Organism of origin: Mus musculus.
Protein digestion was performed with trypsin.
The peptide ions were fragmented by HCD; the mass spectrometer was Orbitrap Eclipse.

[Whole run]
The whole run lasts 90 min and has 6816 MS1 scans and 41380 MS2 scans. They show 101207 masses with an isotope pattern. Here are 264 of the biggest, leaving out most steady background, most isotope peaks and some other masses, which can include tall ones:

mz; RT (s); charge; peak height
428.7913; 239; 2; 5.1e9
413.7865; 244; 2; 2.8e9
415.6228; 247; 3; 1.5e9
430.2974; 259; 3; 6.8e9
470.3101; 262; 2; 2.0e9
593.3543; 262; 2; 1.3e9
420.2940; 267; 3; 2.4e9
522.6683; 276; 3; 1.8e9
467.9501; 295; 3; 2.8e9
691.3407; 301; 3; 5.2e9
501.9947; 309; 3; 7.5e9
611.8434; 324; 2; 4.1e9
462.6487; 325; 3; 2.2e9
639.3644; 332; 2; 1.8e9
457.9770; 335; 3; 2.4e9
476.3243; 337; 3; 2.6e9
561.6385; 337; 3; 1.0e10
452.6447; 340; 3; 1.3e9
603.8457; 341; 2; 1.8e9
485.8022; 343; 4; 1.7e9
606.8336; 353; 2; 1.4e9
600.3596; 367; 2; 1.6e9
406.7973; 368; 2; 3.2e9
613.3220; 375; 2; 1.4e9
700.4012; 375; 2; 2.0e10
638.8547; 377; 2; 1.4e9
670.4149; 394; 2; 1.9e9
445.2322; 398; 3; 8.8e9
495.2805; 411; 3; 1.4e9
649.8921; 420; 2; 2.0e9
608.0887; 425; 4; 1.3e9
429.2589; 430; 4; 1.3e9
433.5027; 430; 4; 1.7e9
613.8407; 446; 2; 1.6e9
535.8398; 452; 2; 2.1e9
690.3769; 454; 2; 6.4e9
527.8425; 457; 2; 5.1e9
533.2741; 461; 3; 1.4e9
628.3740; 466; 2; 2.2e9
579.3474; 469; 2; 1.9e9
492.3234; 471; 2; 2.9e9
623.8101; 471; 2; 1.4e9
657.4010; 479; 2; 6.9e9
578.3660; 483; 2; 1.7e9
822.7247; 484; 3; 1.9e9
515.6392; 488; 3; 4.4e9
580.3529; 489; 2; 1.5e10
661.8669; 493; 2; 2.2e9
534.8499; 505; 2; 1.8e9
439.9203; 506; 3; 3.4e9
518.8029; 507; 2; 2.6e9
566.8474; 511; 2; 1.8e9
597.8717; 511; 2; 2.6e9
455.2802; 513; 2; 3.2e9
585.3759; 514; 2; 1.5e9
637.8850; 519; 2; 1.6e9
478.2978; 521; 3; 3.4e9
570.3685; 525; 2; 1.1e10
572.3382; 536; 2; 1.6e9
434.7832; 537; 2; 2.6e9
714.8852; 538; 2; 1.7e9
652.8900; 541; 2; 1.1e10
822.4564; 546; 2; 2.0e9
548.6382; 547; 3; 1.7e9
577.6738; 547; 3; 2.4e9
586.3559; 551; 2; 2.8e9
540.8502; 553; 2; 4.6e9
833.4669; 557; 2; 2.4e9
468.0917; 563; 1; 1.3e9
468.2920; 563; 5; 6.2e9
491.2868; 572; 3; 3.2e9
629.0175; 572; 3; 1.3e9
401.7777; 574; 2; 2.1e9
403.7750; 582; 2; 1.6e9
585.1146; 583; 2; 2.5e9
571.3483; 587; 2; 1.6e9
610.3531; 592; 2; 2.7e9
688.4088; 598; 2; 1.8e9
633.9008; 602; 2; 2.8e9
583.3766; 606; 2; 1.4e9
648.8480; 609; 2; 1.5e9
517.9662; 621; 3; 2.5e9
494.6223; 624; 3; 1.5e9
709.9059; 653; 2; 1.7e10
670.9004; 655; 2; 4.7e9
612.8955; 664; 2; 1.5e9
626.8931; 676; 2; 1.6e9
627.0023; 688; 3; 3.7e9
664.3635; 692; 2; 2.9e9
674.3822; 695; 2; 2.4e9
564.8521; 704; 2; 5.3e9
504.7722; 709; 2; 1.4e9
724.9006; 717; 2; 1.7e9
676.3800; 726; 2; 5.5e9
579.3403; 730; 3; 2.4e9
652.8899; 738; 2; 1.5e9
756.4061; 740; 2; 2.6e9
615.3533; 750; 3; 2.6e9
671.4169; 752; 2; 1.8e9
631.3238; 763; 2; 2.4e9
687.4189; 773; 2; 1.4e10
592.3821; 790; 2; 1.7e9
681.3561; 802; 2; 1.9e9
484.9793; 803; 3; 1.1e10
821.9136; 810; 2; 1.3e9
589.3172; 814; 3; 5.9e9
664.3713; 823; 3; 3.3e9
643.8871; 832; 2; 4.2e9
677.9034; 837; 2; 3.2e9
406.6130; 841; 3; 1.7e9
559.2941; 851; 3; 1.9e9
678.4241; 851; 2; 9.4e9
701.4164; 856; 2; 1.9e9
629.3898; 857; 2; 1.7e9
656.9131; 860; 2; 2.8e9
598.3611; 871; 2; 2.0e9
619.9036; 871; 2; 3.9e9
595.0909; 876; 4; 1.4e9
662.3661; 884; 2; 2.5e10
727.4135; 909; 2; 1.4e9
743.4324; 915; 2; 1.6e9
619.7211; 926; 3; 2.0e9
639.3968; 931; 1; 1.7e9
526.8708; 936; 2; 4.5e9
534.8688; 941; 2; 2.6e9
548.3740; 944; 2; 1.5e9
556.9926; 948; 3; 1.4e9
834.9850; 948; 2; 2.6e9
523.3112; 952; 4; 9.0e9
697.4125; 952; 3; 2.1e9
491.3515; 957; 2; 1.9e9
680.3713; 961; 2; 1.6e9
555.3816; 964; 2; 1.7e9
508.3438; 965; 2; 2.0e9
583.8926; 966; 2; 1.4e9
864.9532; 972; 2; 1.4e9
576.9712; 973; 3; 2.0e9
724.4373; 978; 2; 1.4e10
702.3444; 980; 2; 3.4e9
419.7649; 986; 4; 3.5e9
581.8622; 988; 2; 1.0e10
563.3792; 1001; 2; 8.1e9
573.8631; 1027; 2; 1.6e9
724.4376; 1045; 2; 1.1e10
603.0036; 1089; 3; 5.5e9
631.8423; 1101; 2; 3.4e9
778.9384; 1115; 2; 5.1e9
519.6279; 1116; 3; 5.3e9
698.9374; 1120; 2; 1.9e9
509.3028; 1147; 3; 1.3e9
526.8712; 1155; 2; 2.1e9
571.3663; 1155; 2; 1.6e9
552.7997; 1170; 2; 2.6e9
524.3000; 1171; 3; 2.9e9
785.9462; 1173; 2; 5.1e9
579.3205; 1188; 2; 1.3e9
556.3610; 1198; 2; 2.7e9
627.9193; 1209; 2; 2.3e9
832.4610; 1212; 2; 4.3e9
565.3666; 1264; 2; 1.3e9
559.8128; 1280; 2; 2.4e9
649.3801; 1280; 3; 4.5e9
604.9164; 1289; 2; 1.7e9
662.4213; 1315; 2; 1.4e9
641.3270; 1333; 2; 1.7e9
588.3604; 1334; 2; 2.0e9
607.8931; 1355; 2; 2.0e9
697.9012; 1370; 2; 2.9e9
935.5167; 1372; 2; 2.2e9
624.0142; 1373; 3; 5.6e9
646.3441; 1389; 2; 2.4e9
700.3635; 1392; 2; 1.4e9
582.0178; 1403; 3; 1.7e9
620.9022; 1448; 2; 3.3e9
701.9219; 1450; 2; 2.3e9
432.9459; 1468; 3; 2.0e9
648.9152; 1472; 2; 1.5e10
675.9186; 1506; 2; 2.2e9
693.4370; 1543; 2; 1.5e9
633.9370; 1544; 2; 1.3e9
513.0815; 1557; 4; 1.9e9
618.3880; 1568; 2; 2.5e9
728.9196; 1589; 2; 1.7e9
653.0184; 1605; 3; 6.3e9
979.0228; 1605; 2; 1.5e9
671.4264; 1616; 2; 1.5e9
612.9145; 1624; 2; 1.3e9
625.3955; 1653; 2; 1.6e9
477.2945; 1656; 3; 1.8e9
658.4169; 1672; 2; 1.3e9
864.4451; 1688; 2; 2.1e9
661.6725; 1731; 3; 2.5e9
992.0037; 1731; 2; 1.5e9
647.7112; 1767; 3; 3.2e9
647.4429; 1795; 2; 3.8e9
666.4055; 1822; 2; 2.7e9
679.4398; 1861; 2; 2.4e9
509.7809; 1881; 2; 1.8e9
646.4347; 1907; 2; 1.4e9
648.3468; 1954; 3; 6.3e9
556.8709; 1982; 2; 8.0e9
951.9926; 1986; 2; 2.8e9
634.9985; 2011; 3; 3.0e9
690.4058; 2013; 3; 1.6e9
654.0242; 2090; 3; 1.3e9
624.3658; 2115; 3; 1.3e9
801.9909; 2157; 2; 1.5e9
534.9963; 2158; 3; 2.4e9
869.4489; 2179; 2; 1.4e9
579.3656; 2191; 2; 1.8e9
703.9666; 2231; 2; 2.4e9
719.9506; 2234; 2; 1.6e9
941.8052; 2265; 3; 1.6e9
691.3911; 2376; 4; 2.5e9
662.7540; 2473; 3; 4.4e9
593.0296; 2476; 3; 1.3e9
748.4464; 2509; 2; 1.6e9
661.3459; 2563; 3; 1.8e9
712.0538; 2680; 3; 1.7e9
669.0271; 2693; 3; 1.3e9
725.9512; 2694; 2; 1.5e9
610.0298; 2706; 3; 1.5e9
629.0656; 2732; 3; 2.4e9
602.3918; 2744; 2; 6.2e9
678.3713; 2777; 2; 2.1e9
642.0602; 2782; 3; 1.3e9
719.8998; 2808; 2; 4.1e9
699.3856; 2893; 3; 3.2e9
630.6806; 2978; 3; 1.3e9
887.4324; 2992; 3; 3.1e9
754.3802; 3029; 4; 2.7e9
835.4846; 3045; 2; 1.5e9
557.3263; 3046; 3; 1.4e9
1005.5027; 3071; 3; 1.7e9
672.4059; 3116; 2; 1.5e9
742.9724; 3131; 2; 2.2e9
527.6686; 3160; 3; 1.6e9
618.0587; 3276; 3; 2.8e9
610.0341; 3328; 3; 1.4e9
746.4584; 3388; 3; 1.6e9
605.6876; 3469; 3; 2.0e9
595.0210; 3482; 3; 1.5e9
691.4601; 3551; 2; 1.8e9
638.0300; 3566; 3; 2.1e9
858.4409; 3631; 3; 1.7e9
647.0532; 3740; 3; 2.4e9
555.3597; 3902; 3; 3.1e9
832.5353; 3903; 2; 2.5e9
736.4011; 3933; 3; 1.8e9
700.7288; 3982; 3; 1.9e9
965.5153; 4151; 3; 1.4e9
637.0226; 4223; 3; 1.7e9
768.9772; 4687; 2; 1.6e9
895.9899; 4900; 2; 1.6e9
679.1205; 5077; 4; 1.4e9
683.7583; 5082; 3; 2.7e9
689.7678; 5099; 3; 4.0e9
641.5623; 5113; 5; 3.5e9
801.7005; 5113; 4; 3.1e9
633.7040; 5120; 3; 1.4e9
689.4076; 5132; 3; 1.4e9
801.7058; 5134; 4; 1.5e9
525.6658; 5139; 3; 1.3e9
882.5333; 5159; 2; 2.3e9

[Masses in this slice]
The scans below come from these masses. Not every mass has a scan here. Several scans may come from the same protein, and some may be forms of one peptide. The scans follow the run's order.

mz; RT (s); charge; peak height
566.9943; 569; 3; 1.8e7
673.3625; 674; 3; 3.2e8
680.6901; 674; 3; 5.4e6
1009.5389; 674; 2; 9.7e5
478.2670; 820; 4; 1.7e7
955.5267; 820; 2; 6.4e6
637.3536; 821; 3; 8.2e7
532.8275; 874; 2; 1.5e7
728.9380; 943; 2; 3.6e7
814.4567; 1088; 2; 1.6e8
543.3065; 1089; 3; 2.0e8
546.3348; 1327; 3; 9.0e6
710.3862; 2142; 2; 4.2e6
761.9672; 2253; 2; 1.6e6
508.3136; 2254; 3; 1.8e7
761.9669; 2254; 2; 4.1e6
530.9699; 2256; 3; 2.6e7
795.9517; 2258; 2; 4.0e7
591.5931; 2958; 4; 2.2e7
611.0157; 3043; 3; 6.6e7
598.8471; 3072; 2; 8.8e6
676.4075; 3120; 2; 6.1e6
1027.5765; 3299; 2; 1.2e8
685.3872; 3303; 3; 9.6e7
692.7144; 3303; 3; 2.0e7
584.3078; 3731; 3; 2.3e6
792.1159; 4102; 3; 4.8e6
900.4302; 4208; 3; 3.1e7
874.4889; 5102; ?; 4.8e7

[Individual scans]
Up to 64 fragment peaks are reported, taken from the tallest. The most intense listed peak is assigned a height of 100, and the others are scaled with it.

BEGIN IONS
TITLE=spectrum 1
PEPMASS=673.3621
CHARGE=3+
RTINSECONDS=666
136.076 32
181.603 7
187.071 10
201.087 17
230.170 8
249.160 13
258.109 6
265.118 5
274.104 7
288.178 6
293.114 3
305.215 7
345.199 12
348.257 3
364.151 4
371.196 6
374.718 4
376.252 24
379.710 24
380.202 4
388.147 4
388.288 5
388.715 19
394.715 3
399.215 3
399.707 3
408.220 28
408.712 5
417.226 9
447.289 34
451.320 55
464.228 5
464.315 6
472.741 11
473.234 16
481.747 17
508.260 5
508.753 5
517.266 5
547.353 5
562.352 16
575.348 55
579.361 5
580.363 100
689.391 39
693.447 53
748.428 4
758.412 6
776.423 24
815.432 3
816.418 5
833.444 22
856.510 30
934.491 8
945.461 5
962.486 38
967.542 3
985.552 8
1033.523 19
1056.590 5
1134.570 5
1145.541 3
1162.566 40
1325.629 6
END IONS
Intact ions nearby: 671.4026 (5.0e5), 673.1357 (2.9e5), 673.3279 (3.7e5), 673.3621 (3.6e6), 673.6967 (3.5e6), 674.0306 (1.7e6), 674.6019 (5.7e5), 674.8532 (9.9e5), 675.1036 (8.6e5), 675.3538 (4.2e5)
Call: [+304.2071]-AAQNSGEAEYIEK[+304.2071]
Estimated probability: 99%
Close rivals: none
Peak labels:
| m/z | ion |
|---|---|
| 136.076 | imm(Y) |
| 187.071 | internal GE |
| 201.087 | internal EA |
| 258.109 | internal GEA |
| 265.118 | internal EY-28 |
| 274.104 | internal SGE |
| 293.114 | internal EY |
| 305.215 | tag ion |
| 348.257 | a1 |
| 364.151 | internal AEY |
| 376.252 | b1 |
| 388.147 | internal NSGE |
| 447.289 | b2 |
| 451.320 | y1 |
| 547.353 | a3 |
| 562.352 | y2-18 |
| 575.348 | b3 |
| 580.363 | y2 |
| 689.391 | b4 |
| 693.447 | y3 |
| 748.428 | a5 |
| 758.412 | b5-18 |
| 776.423 | b5 |
| 815.432 | b6-18 |
| 816.418 | b6-17 |
| 833.444 | b6 |
| 856.510 | y4 |
| 934.491 | a7 |
| 945.461 | b7-17 |
| 962.486 | b7 |
| 967.542 | y5-18 |
| 985.552 | y5 |
| 1033.523 | b8 |
| 1056.590 | y6 |
| 1134.570 | a9 |
| 1145.541 | b9-17 |
| 1162.566 | b9 |
| 1325.629 | b10 |

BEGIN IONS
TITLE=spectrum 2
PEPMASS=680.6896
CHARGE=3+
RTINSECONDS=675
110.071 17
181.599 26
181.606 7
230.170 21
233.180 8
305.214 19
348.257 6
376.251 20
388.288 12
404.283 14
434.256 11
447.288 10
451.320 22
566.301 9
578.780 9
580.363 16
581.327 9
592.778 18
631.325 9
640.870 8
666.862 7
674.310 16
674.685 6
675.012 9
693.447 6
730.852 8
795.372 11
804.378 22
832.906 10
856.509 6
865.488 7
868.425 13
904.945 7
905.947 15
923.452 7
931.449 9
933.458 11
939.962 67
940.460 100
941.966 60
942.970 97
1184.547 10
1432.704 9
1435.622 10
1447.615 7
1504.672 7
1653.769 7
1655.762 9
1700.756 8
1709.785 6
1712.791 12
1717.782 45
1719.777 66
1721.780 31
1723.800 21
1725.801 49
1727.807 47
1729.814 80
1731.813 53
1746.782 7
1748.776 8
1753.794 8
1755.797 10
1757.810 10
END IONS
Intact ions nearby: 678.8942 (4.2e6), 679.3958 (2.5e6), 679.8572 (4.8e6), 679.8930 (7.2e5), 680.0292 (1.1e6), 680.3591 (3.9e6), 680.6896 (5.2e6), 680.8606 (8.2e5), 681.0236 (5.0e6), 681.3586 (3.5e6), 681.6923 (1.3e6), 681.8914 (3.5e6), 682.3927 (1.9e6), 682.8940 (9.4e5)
Call: [+304.2071]-AAQNSGEAEYIEK[+304.2071] + a sodium ion in place of a proton (+21.982 Da) (site open)
Estimated probability: 40%
Close rivals: none
Peak labels:
| m/z | ion |
|---|---|
| 305.214 | tag ion |
| 348.257 | a1 |
| 376.251 | b1 |
| 447.288 | b2 |
| 451.320 | y1 |
| 580.363 | y2 |
| 674.685 | parent-18(3+) |
| 675.012 | parent-17(3+) |
| 693.447 | y3 |
| 832.906 | y12(2+) |
| 856.509 | y4 |
| 1184.547 | b9 |

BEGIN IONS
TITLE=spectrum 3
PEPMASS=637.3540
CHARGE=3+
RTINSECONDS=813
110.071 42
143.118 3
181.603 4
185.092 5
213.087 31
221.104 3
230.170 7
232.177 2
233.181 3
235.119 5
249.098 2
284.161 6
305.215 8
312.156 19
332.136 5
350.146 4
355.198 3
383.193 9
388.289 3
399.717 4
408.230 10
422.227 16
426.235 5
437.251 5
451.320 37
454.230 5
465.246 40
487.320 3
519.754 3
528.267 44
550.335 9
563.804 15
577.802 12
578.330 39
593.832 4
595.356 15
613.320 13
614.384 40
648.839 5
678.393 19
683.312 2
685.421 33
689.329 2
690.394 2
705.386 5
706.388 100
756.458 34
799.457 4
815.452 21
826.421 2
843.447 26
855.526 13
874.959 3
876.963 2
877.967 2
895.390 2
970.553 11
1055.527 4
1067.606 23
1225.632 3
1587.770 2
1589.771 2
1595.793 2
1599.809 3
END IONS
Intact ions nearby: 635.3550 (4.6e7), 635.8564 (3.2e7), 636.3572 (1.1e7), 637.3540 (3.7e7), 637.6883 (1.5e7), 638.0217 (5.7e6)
Call: [+304.2071]-C[+57.0215]LQHPDVAAYK[+304.2071]
Estimated probability: 99%
Close rivals: none
Peak labels:
| m/z | ion |
|---|---|
| 110.071 | imm(H) |
| 185.092 | internal PD-28 |
| 213.087 | internal PD |
| 235.119 | internal HP |
| 305.215 | tag ion |
| 312.156 | internal PDV |
| 350.146 | internal HPD |
| 383.193 | internal PDVA |
| 422.227 | b4(2+) |
| 437.251 | a1 |
| 451.320 | y1 |
| 454.230 | internal PDVAA |
| 465.246 | b1 |
| 519.754 | b6-17(2+) |
| 528.267 | b6(2+) |
| 550.335 | a2 |
| 577.802 | b7(2+) |
| 578.330 | b2 |
| 593.832 | y8-18(2+) |
| 613.320 | b8(2+) |
| 614.384 | y2 |
| 648.839 | b9(2+) |
| 678.393 | a3 |
| 685.421 | y3 |
| 706.388 | b3 |
| 756.458 | y4 |
| 815.452 | a4 |
| 826.421 | b4-17 |
| 843.447 | b4 |
| 855.526 | y5 |
| 970.553 | y6 |
| 1055.527 | b6 |
| 1067.606 | y7 |
| 1225.632 | b8 |

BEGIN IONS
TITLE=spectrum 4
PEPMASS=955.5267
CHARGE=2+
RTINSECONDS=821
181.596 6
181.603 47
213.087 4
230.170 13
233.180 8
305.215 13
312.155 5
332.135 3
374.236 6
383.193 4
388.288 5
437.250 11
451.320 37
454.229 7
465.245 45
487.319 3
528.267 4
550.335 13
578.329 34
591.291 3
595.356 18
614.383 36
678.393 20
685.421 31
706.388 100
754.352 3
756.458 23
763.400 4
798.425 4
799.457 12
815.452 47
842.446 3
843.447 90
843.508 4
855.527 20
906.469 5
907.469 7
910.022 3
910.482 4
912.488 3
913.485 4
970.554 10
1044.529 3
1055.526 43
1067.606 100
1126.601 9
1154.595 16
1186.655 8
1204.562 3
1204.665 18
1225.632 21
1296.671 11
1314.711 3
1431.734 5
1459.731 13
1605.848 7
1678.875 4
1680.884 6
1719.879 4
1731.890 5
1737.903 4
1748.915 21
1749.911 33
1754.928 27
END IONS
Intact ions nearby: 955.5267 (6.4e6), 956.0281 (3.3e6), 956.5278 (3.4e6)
The same neutral mass as scan 3, at another charge and at about the same time. Shared peaks include that scan's b8, y1, y2, y3, y4, y5, y6 and y7.
Call: [+304.2071]-C[+57.0215]LQHPDVAAYK[+304.2071]
Estimated probability: 99%
Close rivals: none
Peak labels:
| m/z | ion |
|---|---|
| 213.087 | internal PD |
| 305.215 | tag ion |
| 312.155 | internal PDV |
| 383.193 | internal PDVA |
| 437.250 | a1 |
| 451.320 | y1 |
| 454.229 | internal PDVAA |
| 465.245 | b1 |
| 528.267 | b6(2+) |
| 550.335 | a2 |
| 578.329 | b2 |
| 614.383 | y2 |
| 678.393 | a3 |
| 685.421 | y3 |
| 706.388 | b3 |
| 756.458 | y4 |
| 815.452 | a4 |
| 843.447 | b4 |
| 855.527 | y5 |
| 970.554 | y6 |
| 1055.526 | b6 |
| 1067.606 | y7 |
| 1126.601 | a7 |
| 1154.595 | b7 |
| 1186.655 | y8-18 |
| 1204.665 | y8 |
| 1225.632 | b8 |
| 1296.671 | b9 |
| 1314.711 | y9-18 |
| 1431.734 | a10 |
| 1459.731 | b10 |

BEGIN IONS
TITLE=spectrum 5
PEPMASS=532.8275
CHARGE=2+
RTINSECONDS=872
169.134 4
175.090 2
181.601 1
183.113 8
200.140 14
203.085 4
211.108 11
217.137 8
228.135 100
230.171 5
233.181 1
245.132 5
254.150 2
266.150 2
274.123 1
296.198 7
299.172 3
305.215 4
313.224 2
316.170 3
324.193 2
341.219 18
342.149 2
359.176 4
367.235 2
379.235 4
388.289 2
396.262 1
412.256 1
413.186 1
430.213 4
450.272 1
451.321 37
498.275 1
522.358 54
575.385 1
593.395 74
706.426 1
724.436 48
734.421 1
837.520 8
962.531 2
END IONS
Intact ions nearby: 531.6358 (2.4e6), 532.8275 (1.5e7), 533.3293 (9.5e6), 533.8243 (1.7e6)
Call: LNIMAAK[+304.2071]
Estimated probability: 99%
Close rivals: none
Peak labels:
| m/z | ion |
|---|---|
| 175.090 | internal MA-28 |
| 200.140 | a2 |
| 203.085 | internal MA |
| 211.108 | b2-17 |
| 217.137 | internal IM-28 |
| 228.135 | b2 |
| 245.132 | internal IM |
| 274.123 | internal MAA |
| 305.215 | tag ion |
| 313.224 | a3 |
| 316.170 | internal IMA |
| 324.193 | b3-17 |
| 341.219 | b3 |
| 359.176 | internal NIM |
| 430.213 | internal NIMA |
| 451.321 | y1 |
| 522.358 | y2 |
| 575.385 | y3-18 |
| 593.395 | y3 |
| 706.426 | y4-18 |
| 724.436 | y4 |
| 837.520 | y5 |

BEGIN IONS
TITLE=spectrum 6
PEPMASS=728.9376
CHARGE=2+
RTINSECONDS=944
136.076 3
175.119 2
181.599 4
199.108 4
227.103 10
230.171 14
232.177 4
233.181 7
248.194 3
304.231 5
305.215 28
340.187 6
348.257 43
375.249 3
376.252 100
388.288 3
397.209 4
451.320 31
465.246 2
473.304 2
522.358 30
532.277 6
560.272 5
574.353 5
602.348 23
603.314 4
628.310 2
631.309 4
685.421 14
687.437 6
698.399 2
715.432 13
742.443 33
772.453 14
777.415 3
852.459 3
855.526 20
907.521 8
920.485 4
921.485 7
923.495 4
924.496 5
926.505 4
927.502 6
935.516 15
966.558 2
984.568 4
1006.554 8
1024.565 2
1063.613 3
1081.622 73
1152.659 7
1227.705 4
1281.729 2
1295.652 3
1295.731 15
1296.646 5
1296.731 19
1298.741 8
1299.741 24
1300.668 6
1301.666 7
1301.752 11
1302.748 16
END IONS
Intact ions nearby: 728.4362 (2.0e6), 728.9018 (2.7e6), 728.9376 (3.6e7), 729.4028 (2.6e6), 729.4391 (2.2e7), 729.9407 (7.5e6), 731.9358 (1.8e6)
Call: [+304.2071]-APELGYAK[+304.2071]
Estimated probability: 99%
Close rivals: none
Peak labels:
| m/z | ion |
|---|---|
| 136.076 | imm(Y) |
| 199.108 | internal PE-28 |
| 227.103 | internal PE |
| 305.215 | tag ion |
| 340.187 | internal PEL |
| 348.257 | a1 |
| 376.252 | b1 |
| 397.209 | internal PELG |
| 451.320 | y1 |
| 473.304 | b2 |
| 522.358 | y2 |
| 560.272 | internal PELGY |
| 574.353 | a3 |
| 602.348 | b3 |
| 631.309 | internal PELGYA |
| 685.421 | y3 |
| 687.437 | a4 |
| 715.432 | b4 |
| 742.443 | y4 |
| 772.453 | b5 |
| 855.526 | y5 |
| 907.521 | a6 |
| 935.516 | b6 |
| 966.558 | y6-18 |
| 984.568 | y6 |
| 1006.554 | b7 |
| 1063.613 | y7-18 |
| 1081.622 | y7 |

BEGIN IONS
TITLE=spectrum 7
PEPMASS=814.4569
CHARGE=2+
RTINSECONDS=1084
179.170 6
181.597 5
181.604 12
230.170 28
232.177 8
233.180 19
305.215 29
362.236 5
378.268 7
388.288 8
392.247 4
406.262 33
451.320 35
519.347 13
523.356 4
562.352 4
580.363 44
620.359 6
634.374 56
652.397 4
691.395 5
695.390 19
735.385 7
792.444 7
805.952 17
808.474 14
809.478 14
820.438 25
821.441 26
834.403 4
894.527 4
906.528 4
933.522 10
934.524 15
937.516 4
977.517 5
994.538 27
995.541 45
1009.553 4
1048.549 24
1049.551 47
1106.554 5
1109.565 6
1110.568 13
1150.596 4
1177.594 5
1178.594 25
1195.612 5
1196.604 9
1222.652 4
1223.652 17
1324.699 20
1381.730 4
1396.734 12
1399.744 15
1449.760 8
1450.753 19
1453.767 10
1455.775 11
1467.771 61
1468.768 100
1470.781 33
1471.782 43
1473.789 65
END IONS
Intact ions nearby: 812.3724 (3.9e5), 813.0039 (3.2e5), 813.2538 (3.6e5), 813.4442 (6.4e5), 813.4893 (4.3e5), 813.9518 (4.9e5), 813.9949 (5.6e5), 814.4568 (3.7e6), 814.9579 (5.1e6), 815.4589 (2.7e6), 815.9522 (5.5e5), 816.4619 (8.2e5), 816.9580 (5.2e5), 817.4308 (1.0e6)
Call: [+304.2071]-TLDGELDEK[+304.2071]
Estimated probability: 99%
Close rivals: none
Peak labels:
| m/z | ion |
|---|---|
| 305.215 | tag ion |
| 378.268 | a1 |
| 406.262 | b1 |
| 451.320 | y1 |
| 519.347 | b2 |
| 562.352 | y2-18 |
| 580.363 | y2 |
| 634.374 | b3 |
| 691.395 | b4 |
| 695.390 | y3 |
| 792.444 | a5 |
| 808.474 | y4 |
| 809.478 | y4 M+1 |
| 820.438 | b5 |
| 821.441 | b5 M+1 |
| 933.522 | b6 |
| 937.516 | y5 |
| 977.517 | y6-17 |
| 994.538 | y6 |
| 1048.549 | b7 |
| 1109.565 | y7 |
| 1177.594 | b8 |
| 1222.652 | y8 |

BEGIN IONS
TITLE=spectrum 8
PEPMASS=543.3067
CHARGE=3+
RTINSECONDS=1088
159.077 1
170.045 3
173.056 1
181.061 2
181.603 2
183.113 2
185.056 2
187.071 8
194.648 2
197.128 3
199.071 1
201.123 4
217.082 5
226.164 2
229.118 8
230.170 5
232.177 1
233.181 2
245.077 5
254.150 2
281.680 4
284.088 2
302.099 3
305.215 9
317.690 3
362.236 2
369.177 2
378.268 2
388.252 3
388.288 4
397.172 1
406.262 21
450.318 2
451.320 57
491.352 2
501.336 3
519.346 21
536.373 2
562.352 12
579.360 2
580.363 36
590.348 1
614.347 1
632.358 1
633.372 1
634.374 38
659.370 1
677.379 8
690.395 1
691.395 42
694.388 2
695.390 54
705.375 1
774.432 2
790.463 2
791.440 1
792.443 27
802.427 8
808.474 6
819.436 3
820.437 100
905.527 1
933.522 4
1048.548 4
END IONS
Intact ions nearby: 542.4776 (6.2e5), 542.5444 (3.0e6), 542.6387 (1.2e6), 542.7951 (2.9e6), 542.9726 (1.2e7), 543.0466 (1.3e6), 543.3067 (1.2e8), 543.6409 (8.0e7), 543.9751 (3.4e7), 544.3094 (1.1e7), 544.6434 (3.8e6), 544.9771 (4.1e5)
Same neutral mass as scan 7, at another charge and at about the same time. The peaks in common include scan 7's b4, b5, b6, b7, y1, y2, y3 and y4.
Call: [+304.2071]-TLDGELDEK[+304.2071]
Estimated probability: 99%
Close rivals: none
Peak labels:
| m/z | ion |
|---|---|
| 159.077 | internal GE-28 |
| 173.056 | internal DG |
| 187.071 | internal GE |
| 201.123 | internal LD-28 |
| 217.082 | internal DE-28 |
| 226.164 | y1(2+) |
| 229.118 | internal LD |
| 245.077 | internal DE |
| 281.680 | y2-18(2+) |
| 284.088 | internal DGE-18 |
| 302.099 | internal DGE |
| 305.215 | tag ion |
| 378.268 | a1 |
| 406.262 | b1 |
| 451.320 | y1 |
| 491.352 | a2 |
| 501.336 | b2-18 |
| 519.346 | b2 |
| 562.352 | y2-18 |
| 580.363 | y2 |
| 634.374 | b3 |
| 677.379 | y3-18 |
| 691.395 | b4 |
| 695.390 | y3 |
| 790.463 | y4-18 |
| 791.440 | y4-17 |
| 792.443 | a5 |
| 802.427 | b5-18 |
| 808.474 | y4 |
| 820.437 | b5 |
| 905.527 | a6 |
| 933.522 | b6 |
| 1048.548 | b7 |

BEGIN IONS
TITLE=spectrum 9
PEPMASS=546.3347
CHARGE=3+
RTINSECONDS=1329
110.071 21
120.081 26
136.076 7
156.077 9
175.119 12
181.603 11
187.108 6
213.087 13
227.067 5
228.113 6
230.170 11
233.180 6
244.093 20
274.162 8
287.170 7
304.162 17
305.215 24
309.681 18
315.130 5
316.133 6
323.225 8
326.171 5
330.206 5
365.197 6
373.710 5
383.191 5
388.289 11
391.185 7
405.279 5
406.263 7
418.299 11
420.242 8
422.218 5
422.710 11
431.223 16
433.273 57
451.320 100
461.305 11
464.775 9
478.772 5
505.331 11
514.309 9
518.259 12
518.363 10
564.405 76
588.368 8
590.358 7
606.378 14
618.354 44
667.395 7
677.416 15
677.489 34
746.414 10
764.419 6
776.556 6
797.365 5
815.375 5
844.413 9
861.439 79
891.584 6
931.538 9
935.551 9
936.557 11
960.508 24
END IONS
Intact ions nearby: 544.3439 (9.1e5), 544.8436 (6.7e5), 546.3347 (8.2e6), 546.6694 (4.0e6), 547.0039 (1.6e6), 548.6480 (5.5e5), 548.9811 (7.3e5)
Call: [+304.2071]-QNAQDVLLK[+304.2071]
Estimated probability: 99%
Close rivals: none
Peak labels:
| m/z | ion |
|---|---|
| 244.093 | internal QD |
| 305.215 | tag ion |
| 315.130 | internal AQD |
| 405.279 | a1 |
| 433.273 | b1 |
| 451.320 | y1 |
| 564.405 | y2 |
| 590.358 | a3 |
| 618.354 | b3 |
| 677.489 | y3 |
| 746.414 | b4 |
| 776.556 | y4 |
| 844.413 | b5-17 |
| 861.439 | b5 |
| 891.584 | y5 |
| 960.508 | b6 |

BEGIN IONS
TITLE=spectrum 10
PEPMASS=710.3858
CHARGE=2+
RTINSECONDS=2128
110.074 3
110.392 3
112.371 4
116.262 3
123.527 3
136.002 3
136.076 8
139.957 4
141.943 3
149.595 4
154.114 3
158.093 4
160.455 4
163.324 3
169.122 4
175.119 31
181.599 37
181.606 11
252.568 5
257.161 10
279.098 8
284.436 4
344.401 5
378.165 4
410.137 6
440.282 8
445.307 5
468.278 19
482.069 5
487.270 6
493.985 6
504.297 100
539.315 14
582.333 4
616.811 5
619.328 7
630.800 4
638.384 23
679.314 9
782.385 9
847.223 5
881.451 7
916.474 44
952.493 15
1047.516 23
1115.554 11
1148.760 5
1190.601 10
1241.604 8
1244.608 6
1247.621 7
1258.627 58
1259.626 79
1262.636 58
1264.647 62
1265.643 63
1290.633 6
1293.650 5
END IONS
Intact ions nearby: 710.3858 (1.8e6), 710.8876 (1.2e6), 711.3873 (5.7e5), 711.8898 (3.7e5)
Call: [+304.2071]-YAVYDMVVR
Estimated probability: 99%
Close rivals: none
Peak labels:
| m/z | ion |
|---|---|
| 136.076 | imm(Y) |
| 158.093 | y1-17 |
| 175.119 | y1 |
| 257.161 | y2-17 |
| 378.165 | internal VYD |
| 410.137 | internal YDM |
| 440.282 | a1 |
| 468.278 | b1 |
| 487.270 | y4-17 |
| 504.297 | y4 |
| 539.315 | b2 |
| 619.328 | y5 |
| 638.384 | b3 |
| 782.385 | y6 |
| 881.451 | y7 |
| 916.474 | b5 |
| 952.493 | y8 |
| 1047.516 | b6 |

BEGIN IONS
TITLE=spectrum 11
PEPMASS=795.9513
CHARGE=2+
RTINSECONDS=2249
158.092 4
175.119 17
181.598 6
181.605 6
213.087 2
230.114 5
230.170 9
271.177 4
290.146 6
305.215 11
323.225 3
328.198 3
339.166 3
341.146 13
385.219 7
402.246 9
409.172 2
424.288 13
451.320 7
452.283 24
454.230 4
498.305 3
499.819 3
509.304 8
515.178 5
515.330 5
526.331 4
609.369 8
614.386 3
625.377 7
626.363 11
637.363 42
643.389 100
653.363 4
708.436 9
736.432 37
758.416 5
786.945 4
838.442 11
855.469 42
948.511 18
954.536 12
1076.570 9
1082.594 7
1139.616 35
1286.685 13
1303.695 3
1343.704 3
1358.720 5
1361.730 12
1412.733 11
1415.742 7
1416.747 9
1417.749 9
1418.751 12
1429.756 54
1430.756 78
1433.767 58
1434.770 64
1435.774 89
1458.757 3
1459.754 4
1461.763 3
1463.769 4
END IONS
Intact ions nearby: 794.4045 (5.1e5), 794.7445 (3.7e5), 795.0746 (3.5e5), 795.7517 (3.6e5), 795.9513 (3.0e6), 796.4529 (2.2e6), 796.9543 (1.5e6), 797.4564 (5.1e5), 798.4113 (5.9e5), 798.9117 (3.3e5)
Call: [+304.2071]-FGQVPDQLGGLR
Estimated probability: 99%
Close rivals: none
Peak labels:
| m/z | ion |
|---|---|
| 158.092 | y1-17 |
| 175.119 | y1 |
| 213.087 | internal PD |
| 271.177 | y2-17 |
| 305.215 | tag ion |
| 328.198 | y3-17 |
| 341.146 | internal PDQ |
| 385.219 | y4-17 |
| 402.246 | y4 |
| 424.288 | a1 |
| 452.283 | b1 |
| 454.230 | internal PDQL |
| 498.305 | y5-17 |
| 509.304 | b2 |
| 515.330 | y5 |
| 609.369 | a3 |
| 626.363 | y6-17 |
| 637.363 | b3 |
| 643.389 | y6 |
| 708.436 | a4 |
| 736.432 | b4 |
| 758.416 | y7 |
| 786.945 | parent-18(2+) |
| 838.442 | y8-17 |
| 855.469 | y8 |
| 948.511 | b6 |
| 954.536 | y9 |
| 1076.570 | b7 |
| 1082.594 | y10 |
| 1139.616 | y11 |
| 1303.695 | b10 |

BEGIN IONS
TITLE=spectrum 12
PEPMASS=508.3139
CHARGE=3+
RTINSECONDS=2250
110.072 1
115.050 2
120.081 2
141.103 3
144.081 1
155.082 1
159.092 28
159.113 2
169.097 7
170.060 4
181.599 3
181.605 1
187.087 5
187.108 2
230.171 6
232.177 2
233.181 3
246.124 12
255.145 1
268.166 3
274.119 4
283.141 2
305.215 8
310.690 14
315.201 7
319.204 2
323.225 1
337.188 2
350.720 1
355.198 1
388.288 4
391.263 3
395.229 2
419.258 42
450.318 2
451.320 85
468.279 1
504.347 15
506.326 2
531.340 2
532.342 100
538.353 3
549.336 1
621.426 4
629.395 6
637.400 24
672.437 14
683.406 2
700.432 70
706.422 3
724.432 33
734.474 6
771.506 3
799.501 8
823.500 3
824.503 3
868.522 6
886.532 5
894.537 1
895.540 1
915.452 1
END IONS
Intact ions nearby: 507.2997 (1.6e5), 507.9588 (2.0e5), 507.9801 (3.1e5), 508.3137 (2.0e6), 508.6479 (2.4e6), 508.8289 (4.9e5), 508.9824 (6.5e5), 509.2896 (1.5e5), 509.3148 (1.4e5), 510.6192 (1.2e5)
Call: [+304.2071]-NLPAVSWK[+304.2071]
Estimated probability: 99%
Close rivals: none
Peak labels:
| m/z | ion |
|---|---|
| 141.103 | internal PA-28 |
| 159.092 | imm(W) |
| 159.113 | internal VS-28 |
| 169.097 | internal PA |
| 187.108 | internal VS |
| 246.124 | internal SW-28 |
| 268.166 | internal PAV |
| 274.119 | internal SW |
| 305.215 | tag ion |
| 310.690 | y2-17(2+) |
| 319.204 | y2(2+) |
| 355.198 | internal PAVS |
| 391.263 | a1 |
| 419.258 | b1 |
| 451.320 | y1 |
| 504.347 | a2 |
| 532.342 | b2 |
| 629.395 | b3 |
| 637.400 | y2 |
| 672.437 | a4 |
| 683.406 | b4-17 |
| 700.432 | b4 |
| 706.422 | y3-18 |
| 724.432 | y3 |
| 771.506 | a5 |
| 799.501 | b5 |
| 823.500 | y4 |
| 868.522 | b6-18 |
| 886.532 | b6 |
| 894.537 | y5 |
| 895.540 | y5 M+1 |

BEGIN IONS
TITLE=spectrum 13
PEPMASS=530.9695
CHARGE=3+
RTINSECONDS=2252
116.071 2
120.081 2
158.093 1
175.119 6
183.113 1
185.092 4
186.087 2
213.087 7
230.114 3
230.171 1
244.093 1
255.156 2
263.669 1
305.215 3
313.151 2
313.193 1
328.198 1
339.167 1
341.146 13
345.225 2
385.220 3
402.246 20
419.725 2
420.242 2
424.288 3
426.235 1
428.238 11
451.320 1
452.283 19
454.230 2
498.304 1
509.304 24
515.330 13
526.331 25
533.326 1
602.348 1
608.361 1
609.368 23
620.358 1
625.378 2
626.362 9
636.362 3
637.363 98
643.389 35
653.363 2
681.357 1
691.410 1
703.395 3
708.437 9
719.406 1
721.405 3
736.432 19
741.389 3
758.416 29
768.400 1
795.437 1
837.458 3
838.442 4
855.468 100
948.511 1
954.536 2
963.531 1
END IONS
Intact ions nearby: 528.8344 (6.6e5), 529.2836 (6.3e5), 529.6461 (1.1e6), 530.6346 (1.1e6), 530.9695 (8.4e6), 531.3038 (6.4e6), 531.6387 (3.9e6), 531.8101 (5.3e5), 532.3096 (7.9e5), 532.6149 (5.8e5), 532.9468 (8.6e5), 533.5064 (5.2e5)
Same neutral mass as scan 11, in a different charge state and at about the same time. Recurring here: that scan's b6, y1, y4, y5, y6, y7, y8 and y9.
Call: [+304.2071]-FGQVPDQLGGLR
Estimated probability: 99%
Close rivals: none
Peak labels:
| m/z | ion |
|---|---|
| 120.081 | imm(F) |
| 158.093 | y1-17 |
| 175.119 | y1 |
| 185.092 | internal PD-28 |
| 186.087 | internal GQ |
| 213.087 | internal PD |
| 244.093 | internal DQ |
| 305.215 | tag ion |
| 328.198 | y3-17 |
| 341.146 | internal PDQ |
| 345.225 | y3 |
| 385.220 | y4-17 |
| 402.246 | y4 |
| 419.725 | y8-17(2+) |
| 424.288 | a1 |
| 428.238 | y8(2+) |
| 452.283 | b1 |
| 454.230 | internal PDQL |
| 498.304 | y5-17 |
| 509.304 | b2 |
| 515.330 | y5 |
| 609.368 | a3 |
| 626.362 | y6-17 |
| 637.363 | b3 |
| 643.389 | y6 |
| 708.437 | a4 |
| 719.406 | b4-17 |
| 736.432 | b4 |
| 741.389 | y7-17 |
| 758.416 | y7 |
| 837.458 | y8-18 |
| 838.442 | y8-17 |
| 855.468 | y8 |
| 948.511 | b6 |
| 954.536 | y9 |

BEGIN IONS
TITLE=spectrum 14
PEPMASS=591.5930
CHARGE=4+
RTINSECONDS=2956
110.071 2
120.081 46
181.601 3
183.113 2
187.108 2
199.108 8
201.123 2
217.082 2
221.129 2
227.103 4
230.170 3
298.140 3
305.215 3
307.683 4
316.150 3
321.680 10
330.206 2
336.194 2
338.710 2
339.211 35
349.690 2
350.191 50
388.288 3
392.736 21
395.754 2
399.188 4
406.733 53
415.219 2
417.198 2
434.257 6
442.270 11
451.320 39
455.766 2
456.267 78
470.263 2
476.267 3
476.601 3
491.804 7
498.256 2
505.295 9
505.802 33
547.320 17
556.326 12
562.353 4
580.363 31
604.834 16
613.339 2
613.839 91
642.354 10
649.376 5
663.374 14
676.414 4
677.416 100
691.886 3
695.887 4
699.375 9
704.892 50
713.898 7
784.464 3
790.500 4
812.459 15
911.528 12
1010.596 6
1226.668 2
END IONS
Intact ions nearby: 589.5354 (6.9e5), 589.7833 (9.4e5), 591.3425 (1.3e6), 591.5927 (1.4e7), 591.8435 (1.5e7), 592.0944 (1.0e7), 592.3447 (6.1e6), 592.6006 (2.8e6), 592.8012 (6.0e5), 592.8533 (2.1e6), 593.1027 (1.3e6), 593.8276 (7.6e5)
Call: [+304.2071]-EAHGIVVTDVTFLPEK[+304.2071]
Estimated probability: 99%
Close rivals: none
Peak labels:
| m/z | ion |
|---|---|
| 110.071 | imm(H) |
| 120.081 | imm(F) |
| 183.113 | internal VT-18 |
| 199.108 | internal PE-28 |
| 201.123 | internal VT |
| 217.082 | internal TD |
| 227.103 | internal PE |
| 298.140 | internal VTD-18 |
| 305.215 | tag ion |
| 316.150 | internal VTD |
| 321.680 | b3(2+) |
| 330.206 | y3-18(2+) |
| 339.211 | y3(2+) |
| 350.191 | b4(2+) |
| 395.754 | y4(2+) |
| 406.733 | b5(2+) |
| 415.219 | internal VVTD |
| 417.198 | internal TDVT |
| 434.257 | b1 |
| 451.320 | y1 |
| 456.267 | b6(2+) |
| 505.295 | b2 |
| 505.802 | b7(2+) |
| 547.320 | b8-18(2+) |
| 556.326 | b8(2+) |
| 562.353 | y2-18 |
| 580.363 | y2 |
| 604.834 | b9-18(2+) |
| 613.839 | b9(2+) |
| 642.354 | b3 |
| 663.374 | b10(2+) |
| 677.416 | y3 |
| 699.375 | b4 |
| 704.892 | b11-18(2+) |
| 713.898 | b11(2+) |
| 784.464 | a5 |
| 790.500 | y4 |
| 812.459 | b5 |
| 911.528 | b6 |
| 1010.596 | b7 |
| 1226.668 | b9 |

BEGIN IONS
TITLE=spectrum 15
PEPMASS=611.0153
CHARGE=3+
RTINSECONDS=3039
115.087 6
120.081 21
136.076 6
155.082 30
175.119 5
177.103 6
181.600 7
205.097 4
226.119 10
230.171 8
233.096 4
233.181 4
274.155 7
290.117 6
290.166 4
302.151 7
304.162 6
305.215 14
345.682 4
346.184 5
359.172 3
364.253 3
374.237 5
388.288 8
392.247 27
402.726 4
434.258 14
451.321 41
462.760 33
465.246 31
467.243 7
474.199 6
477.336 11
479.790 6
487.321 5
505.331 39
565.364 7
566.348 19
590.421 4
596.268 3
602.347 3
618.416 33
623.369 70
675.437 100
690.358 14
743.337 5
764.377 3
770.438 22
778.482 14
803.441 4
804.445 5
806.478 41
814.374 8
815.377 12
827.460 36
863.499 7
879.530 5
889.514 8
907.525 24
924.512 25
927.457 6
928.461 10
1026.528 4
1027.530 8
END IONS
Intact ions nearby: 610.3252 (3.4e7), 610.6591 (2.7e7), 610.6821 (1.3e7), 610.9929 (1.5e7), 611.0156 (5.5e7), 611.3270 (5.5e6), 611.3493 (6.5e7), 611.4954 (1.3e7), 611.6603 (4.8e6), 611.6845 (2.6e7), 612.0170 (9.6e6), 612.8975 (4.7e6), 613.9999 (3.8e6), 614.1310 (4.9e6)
Call: [+304.2071]-SILGMTPGFGDK[+304.2071]
Estimated probability: 99%
Close rivals: none
Peak labels:
| m/z | ion |
|---|---|
| 120.081 | imm(F) |
| 155.082 | internal PG |
| 177.103 | internal GF-28 |
| 205.097 | internal GF |
| 233.096 | internal MT |
| 290.117 | internal GMT |
| 302.151 | internal PGF |
| 305.215 | tag ion |
| 359.172 | internal PGFG |
| 364.253 | a1 |
| 392.247 | b1 |
| 451.321 | y1 |
| 462.760 | y6(2+) |
| 474.199 | internal PGFGD |
| 477.336 | a2 |
| 487.321 | b2-18 |
| 505.331 | b2 |
| 566.348 | y2 |
| 590.421 | a3 |
| 618.416 | b3 |
| 623.369 | y3 |
| 675.437 | b4 |
| 770.438 | y4 |
| 778.482 | a5 |
| 806.478 | b5 |
| 827.460 | y5 |
| 879.530 | a6 |
| 889.514 | b6-18 |
| 907.525 | b6 |
| 924.512 | y6 |

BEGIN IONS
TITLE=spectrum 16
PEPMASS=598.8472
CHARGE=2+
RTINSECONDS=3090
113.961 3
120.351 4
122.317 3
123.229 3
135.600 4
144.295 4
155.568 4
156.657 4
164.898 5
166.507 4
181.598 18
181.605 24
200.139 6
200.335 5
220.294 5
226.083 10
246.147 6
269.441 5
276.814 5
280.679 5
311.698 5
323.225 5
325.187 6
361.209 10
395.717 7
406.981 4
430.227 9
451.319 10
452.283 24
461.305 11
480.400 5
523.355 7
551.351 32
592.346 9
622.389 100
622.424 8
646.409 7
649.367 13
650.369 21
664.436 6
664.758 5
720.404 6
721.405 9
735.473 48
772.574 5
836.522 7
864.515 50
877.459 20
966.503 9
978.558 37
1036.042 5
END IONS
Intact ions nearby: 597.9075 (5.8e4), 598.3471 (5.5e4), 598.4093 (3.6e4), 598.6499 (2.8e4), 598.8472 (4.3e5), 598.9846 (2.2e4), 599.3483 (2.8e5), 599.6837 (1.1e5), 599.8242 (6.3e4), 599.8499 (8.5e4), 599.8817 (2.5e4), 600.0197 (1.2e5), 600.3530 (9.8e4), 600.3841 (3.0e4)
Call: [+304.2071]-FVALENIS
Estimated probability: 98%
Close rivals: none
Peak labels:
| m/z | ion |
|---|---|
| 452.283 | b1 |
| 523.355 | a2 |
| 551.351 | b2 |
| 622.389 | b3 |
| 735.473 | b4 |
| 836.522 | a5 |
| 864.515 | b5 |
| 978.558 | b6 |

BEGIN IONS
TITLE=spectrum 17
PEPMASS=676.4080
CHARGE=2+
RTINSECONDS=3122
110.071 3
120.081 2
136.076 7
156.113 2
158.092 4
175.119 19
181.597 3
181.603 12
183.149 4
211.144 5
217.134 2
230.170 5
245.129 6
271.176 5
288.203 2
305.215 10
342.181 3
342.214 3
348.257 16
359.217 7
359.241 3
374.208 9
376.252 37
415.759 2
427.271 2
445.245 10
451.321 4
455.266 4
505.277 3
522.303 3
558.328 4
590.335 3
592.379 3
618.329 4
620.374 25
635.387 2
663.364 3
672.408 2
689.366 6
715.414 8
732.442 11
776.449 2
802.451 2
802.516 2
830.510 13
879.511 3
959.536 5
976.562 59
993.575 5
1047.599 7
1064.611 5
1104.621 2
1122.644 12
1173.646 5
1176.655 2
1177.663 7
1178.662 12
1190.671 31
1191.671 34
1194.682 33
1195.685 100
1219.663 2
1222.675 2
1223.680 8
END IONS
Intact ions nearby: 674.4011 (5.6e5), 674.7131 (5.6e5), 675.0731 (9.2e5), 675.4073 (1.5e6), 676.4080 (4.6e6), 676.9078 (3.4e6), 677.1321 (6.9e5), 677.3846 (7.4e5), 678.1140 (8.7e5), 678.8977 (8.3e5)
Call: [+304.2071]-APFPLYALR
Estimated probability: 99%
Close rivals: none
Peak labels:
| m/z | ion |
|---|---|
| 120.081 | imm(F) |
| 136.076 | imm(Y) |
| 158.092 | y1-17 |
| 175.119 | y1 |
| 271.176 | y2-17 |
| 288.203 | y2 |
| 305.215 | tag ion |
| 342.181 | internal PFP |
| 342.214 | y3-17 |
| 348.257 | a1 |
| 359.241 | y3 |
| 374.208 | internal PLY |
| 376.252 | b1 |
| 445.245 | internal PLYA |
| 455.266 | internal PFPL |
| 505.277 | y4-17 |
| 522.303 | y4 |
| 558.328 | internal PLYAL |
| 592.379 | a3 |
| 618.329 | internal PFPLY |
| 620.374 | b3 |
| 635.387 | y5 |
| 689.366 | internal PFPLYA |
| 715.414 | y6-17 |
| 732.442 | y6 |
| 802.516 | a5 |
| 830.510 | b5 |
| 879.511 | y7 |
| 959.536 | y8-17 |
| 976.562 | y8 |
| 993.575 | b6 |
| 1064.611 | b7 |

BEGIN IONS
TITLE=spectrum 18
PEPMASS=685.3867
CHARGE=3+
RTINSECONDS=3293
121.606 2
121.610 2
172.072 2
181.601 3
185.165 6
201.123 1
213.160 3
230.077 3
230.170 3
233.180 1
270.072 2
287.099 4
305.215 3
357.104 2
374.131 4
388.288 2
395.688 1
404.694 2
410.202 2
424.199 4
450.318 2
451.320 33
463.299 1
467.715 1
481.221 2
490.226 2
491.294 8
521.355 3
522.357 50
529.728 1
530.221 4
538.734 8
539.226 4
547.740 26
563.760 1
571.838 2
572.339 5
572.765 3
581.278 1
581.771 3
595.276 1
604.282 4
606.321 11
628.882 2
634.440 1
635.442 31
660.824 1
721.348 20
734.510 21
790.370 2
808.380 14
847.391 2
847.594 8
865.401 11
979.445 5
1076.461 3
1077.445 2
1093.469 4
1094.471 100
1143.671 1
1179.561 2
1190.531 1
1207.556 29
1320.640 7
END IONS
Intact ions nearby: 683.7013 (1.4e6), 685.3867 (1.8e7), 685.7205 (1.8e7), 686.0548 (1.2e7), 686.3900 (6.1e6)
Call: [+304.2071]-WDDSGNDIIVLAK[+304.2071]
Estimated probability: 99%
Close rivals: none
Peak labels:
| m/z | ion |
|---|---|
| 172.072 | internal GN |
| 185.165 | internal IV-28 |
| 213.160 | internal IV |
| 230.077 | internal ND |
| 287.099 | internal GND |
| 305.215 | tag ion |
| 374.131 | internal DSGN |
| 451.320 | y1 |
| 463.299 | a1 |
| 491.294 | b1 |
| 522.357 | y2 |
| 606.321 | b2 |
| 635.442 | y3 |
| 721.348 | b3 |
| 734.510 | y4 |
| 790.370 | b4-18 |
| 808.380 | b4 |
| 847.391 | b5-18 |
| 847.594 | y5 |
| 865.401 | b5 |
| 979.445 | b6 |
| 1076.461 | b7-18 |
| 1077.445 | b7-17 |
| 1094.471 | b7 |
| 1179.561 | a8 |
| 1190.531 | b8-17 |
| 1207.556 | b8 |
| 1320.640 | b9 |

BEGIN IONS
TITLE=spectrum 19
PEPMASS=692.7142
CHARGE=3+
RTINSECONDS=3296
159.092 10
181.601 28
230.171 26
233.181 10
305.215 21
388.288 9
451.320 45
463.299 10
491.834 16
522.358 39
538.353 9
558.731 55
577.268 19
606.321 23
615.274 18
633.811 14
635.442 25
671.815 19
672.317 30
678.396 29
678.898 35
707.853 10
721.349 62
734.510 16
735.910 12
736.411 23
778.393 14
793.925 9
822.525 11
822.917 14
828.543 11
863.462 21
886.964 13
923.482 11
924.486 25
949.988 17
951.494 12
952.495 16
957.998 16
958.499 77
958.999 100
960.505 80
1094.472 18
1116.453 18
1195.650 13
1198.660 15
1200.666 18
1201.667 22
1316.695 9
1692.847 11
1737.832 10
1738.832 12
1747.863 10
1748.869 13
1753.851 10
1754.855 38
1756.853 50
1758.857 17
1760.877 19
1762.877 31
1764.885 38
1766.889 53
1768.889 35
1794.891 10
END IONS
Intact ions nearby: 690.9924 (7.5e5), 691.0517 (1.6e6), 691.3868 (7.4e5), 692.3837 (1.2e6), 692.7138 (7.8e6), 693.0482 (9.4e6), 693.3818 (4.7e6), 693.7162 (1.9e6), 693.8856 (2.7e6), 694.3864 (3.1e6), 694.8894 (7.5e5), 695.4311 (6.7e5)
Compared with scan 18, the neutral mass is about 21.98 Da heavier. Recurring here: scan 18's b2, b3, y1, y2, y3 and y4. Moved by the same mass: scan 18's b7 to 1116.453.
Call: [+304.2071]-WDDSGNDIIVLAK[+304.2071] and a sodium ion in place of a proton (+21.982 Da), position not fixed by the fragments
Estimated probability: 90%
Close rivals: none
Peak labels:
| m/z | ion |
|---|---|
| 159.092 | imm(W) |
| 305.215 | tag ion |
| 451.320 | y1 |
| 463.299 | a1 |
| 522.358 | y2 |
| 606.321 | b2 |
| 635.442 | y3 |
| 678.396 | y10(2+) |
| 678.898 | y10(2+) M+1 |
| 721.349 | b3 |
| 734.510 | y4 |
| 735.910 | y11(2+) |
| 1116.453 | b7 |

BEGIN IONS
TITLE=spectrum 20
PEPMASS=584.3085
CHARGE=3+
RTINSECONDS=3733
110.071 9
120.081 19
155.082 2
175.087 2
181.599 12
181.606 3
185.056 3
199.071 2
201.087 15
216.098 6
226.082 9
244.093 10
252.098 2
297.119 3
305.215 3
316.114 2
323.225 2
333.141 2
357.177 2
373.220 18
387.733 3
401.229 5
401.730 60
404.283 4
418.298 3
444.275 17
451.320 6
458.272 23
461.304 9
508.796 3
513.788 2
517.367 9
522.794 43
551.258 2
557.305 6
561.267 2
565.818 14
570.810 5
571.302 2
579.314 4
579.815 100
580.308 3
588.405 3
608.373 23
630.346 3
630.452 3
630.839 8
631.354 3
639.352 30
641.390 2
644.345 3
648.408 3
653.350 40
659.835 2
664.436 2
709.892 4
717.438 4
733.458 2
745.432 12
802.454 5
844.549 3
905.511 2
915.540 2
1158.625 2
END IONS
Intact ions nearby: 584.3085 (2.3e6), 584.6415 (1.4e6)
Call: [+304.2071]-GVFHGIENFINEA
Estimated probability: 99%
Close rivals: none
Peak labels:
| m/z | ion |
|---|---|
| 110.071 | imm(H) |
| 120.081 | imm(F) |
| 201.087 | y2-18 |
| 216.098 | internal EN-28 |
| 226.082 | internal EN-18 |
| 244.093 | internal EN |
| 305.215 | tag ion |
| 316.114 | y3-17 |
| 333.141 | y3 |
| 357.177 | internal IEN |
| 373.220 | b4(2+) |
| 401.730 | b5(2+) |
| 458.272 | b6(2+) |
| 461.304 | b2 |
| 513.788 | b7-18(2+) |
| 522.794 | b7(2+) |
| 570.810 | b8-18(2+) |
| 571.302 | b8-17(2+) |
| 579.815 | b8(2+) |
| 608.373 | b3 |
| 644.345 | b9-18(2+) |
| 653.350 | b9(2+) |
| 709.892 | b10(2+) |
| 717.438 | a4 |
| 745.432 | b4 |
| 802.454 | b5 |
| 915.540 | b6 |
| 1158.625 | b8 |

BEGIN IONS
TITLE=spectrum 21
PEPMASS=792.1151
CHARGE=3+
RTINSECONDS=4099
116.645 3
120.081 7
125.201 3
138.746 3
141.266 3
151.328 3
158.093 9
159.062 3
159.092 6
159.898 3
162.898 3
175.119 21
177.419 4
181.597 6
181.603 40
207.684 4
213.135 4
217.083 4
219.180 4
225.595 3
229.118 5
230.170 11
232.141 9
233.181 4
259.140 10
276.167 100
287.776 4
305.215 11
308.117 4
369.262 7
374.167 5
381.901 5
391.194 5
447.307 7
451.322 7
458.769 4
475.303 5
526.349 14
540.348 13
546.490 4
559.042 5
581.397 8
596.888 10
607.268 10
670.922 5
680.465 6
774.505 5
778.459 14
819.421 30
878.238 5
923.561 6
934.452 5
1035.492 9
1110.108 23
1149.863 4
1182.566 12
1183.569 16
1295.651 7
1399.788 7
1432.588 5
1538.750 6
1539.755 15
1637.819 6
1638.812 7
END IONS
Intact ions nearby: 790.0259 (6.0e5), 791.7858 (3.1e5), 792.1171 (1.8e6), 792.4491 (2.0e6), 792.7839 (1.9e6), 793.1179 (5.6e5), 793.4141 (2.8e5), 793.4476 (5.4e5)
Call: [+304.2071]-K[+304.2071]VGWIFTDLVSEDTR
Estimated probability: 99%
Close rivals: none
Peak labels:
| m/z | ion |
|---|---|
| 120.081 | imm(F) |
| 158.093 | y1-17 |
| 159.092 | imm(W) |
| 175.119 | y1 |
| 217.083 | internal TD |
| 229.118 | internal DL |
| 259.140 | y2-17 |
| 276.167 | y2 |
| 305.215 | tag ion |
| 369.262 | b1(2+) |
| 374.167 | y3-17 |
| 391.194 | y3 |
| 447.307 | b3(2+) |
| 540.348 | b4(2+) |
| 596.888 | b5(2+) |
| 607.268 | y5 |
| 778.459 | b8(2+) |
| 819.421 | y7 |
| 934.452 | y8 |
| 1035.492 | y9 |
| 1182.566 | y10 |
| 1183.569 | y10 M+1 |
| 1295.651 | y11 |
| 1538.750 | y13 |
| 1637.819 | y14 |
| 1638.812 | y14 M+1 |

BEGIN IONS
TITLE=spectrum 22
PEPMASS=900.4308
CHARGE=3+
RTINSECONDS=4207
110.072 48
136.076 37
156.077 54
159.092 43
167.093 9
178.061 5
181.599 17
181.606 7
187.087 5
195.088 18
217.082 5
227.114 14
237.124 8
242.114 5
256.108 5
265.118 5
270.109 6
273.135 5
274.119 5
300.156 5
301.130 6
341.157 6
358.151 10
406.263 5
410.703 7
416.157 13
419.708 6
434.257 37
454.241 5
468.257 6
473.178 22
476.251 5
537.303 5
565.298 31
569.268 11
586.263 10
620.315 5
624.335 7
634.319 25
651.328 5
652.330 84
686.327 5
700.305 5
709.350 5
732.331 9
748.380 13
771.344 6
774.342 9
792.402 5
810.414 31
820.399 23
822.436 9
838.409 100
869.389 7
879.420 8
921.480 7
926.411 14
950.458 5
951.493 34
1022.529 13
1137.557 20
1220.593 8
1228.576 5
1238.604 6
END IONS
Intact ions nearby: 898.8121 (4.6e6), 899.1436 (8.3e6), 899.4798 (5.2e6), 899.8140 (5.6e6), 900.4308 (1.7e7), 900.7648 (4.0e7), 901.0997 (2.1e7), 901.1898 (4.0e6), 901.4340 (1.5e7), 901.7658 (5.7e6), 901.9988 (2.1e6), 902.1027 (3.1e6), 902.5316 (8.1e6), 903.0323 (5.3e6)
Call: [+304.2071]-EMSWIADTYASTIGHYDINAH
Estimated probability: 99%
Close rivals: none
Peak labels:
| m/z | ion |
|---|---|
| 110.072 | imm(H) |
| 136.076 | imm(Y) |
| 156.077 | y1 |
| 159.092 | imm(W) |
| 167.093 | internal GH-28 |
| 195.088 | internal GH |
| 217.082 | internal DT |
| 227.114 | y2 |
| 237.124 | internal TY-28 |
| 256.108 | internal SW-18 |
| 265.118 | internal TY |
| 273.135 | internal HY-28 |
| 274.119 | internal SW |
| 300.156 | internal IAD |
| 301.130 | internal HY |
| 341.157 | y3 |
| 358.151 | internal GHY |
| 406.263 | a1 |
| 416.157 | internal HYD |
| 434.257 | b1 |
| 454.241 | y4 |
| 473.178 | internal GHYD |
| 537.303 | a2 |
| 565.298 | b2 |
| 569.268 | y5 |
| 624.335 | a3 |
| 634.319 | b3-18 |
| 652.330 | b3 |
| 732.331 | y6 |
| 810.414 | a4 |
| 820.399 | b4-18 |
| 838.409 | b4 |
| 869.389 | y7 |
| 926.411 | y8 |
| 951.493 | b5 |
| 1022.529 | b6 |
| 1137.557 | b7 |
| 1220.593 | b8-18 |
| 1228.576 | b19-17(2+) |
| 1238.604 | b8 |

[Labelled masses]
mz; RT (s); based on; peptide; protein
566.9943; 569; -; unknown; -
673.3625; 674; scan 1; [+304.2071]-AAQNSGEAEYIEK[+304.2071]; Lamb1
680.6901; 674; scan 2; [+304.2071]-AAQNSGEAEYIEK[+304.2071] + a sodium ion in place of a proton (+21.982 Da) (site open) (only a guess); Lamb1, if the peptide is right
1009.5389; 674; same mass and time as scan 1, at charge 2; [+304.2071]-AAQNSGEAEYIEK[+304.2071]; Lamb1
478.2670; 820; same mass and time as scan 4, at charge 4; [+304.2071]-C[+57.0215]LQHPDVAAYK[+304.2071]; Ctnna1
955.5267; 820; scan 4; [+304.2071]-C[+57.0215]LQHPDVAAYK[+304.2071]; Ctnna1
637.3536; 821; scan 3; [+304.2071]-C[+57.0215]LQHPDVAAYK[+304.2071]; Ctnna1
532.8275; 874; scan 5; LNIMAAK[+304.2071]; Ctnna1
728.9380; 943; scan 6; [+304.2071]-APELGYAK[+304.2071]; Nploc4
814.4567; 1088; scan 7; [+304.2071]-TLDGELDEK[+304.2071]; Lamb1
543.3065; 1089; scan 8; [+304.2071]-TLDGELDEK[+304.2071]; Lamb1
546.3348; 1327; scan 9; [+304.2071]-QNAQDVLLK[+304.2071]; Lamb1
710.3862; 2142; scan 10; [+304.2071]-YAVYDMVVR; Lamb1
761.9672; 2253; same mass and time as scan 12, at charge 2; [+304.2071]-NLPAVSWK[+304.2071]; Ctnna1
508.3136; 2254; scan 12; [+304.2071]-NLPAVSWK[+304.2071]; Ctnna1
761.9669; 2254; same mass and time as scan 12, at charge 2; [+304.2071]-NLPAVSWK[+304.2071]; Ctnna1
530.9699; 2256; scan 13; [+304.2071]-FGQVPDQLGGLR; Preb
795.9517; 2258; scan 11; [+304.2071]-FGQVPDQLGGLR; Preb
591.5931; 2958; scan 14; [+304.2071]-EAHGIVVTDVTFLPEK[+304.2071]; Preb
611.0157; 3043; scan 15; [+304.2071]-SILGMTPGFGDK[+304.2071]; Glud1
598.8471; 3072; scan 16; [+304.2071]-FVALENIS; Nploc4
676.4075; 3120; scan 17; [+304.2071]-APFPLYALR; Preb
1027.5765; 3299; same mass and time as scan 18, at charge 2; [+304.2071]-WDDSGNDIIVLAK[+304.2071]; Ctnna1 (or a close relative)
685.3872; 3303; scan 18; [+304.2071]-WDDSGNDIIVLAK[+304.2071]; Ctnna1 (or a close relative)
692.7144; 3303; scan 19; [+304.2071]-WDDSGNDIIVLAK[+304.2071], carrying a sodium ion in place of a proton (+21.982 Da) at an undetermined site; Ctnna1 (or a close relative)
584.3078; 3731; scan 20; [+304.2071]-GVFHGIENFINEA; Glud1
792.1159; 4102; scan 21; [+304.2071]-K[+304.2071]VGWIFTDLVSEDTR; Nploc4
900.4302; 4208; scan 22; [+304.2071]-EMSWIADTYASTIGHYDINAH; Glud1
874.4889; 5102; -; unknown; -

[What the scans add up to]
- Scans 1, 7, 8, 9 and 10: 4 peptides of Laminin subunit beta-1 (Lamb1, P02469). These scans cover residues 260-268, 1477-1485, 1662-1674 and 1689-1697 of its 1786 residues. Scan 2 may belong here too.
- Scans 3, 4, 5, 12, 18 and 19: 4 peptides of Catenin alpha-1 (Ctnna1, P26231). These scans cover residues 187-193, 228-238, 705-717 and 853-860 of its 906 residues. 1 of the peptides could also come from a close relative.
- Scans 6, 16 and 21: 3 peptides of Nuclear protein localization protein 4 homolog (Nploc4, P60670). These scans cover residues 180-187, 307-321 and 406-413 of its 608 residues.
- Scans 11, 13, 14 and 17: 3 peptides of Guanine nucleotide-exchange factor SEC12 (Preb, Q9WUQ2). These scans cover residues 12-20, 252-263 and 340-355 of its 417 residues.
- Scans 15, 20 and 22: 3 peptides of Glutamate dehydrogenase 1, mitochondrial (Glud1, P26443). These scans cover residues 232-252, 275-287 and 291-302 of its 558 residues.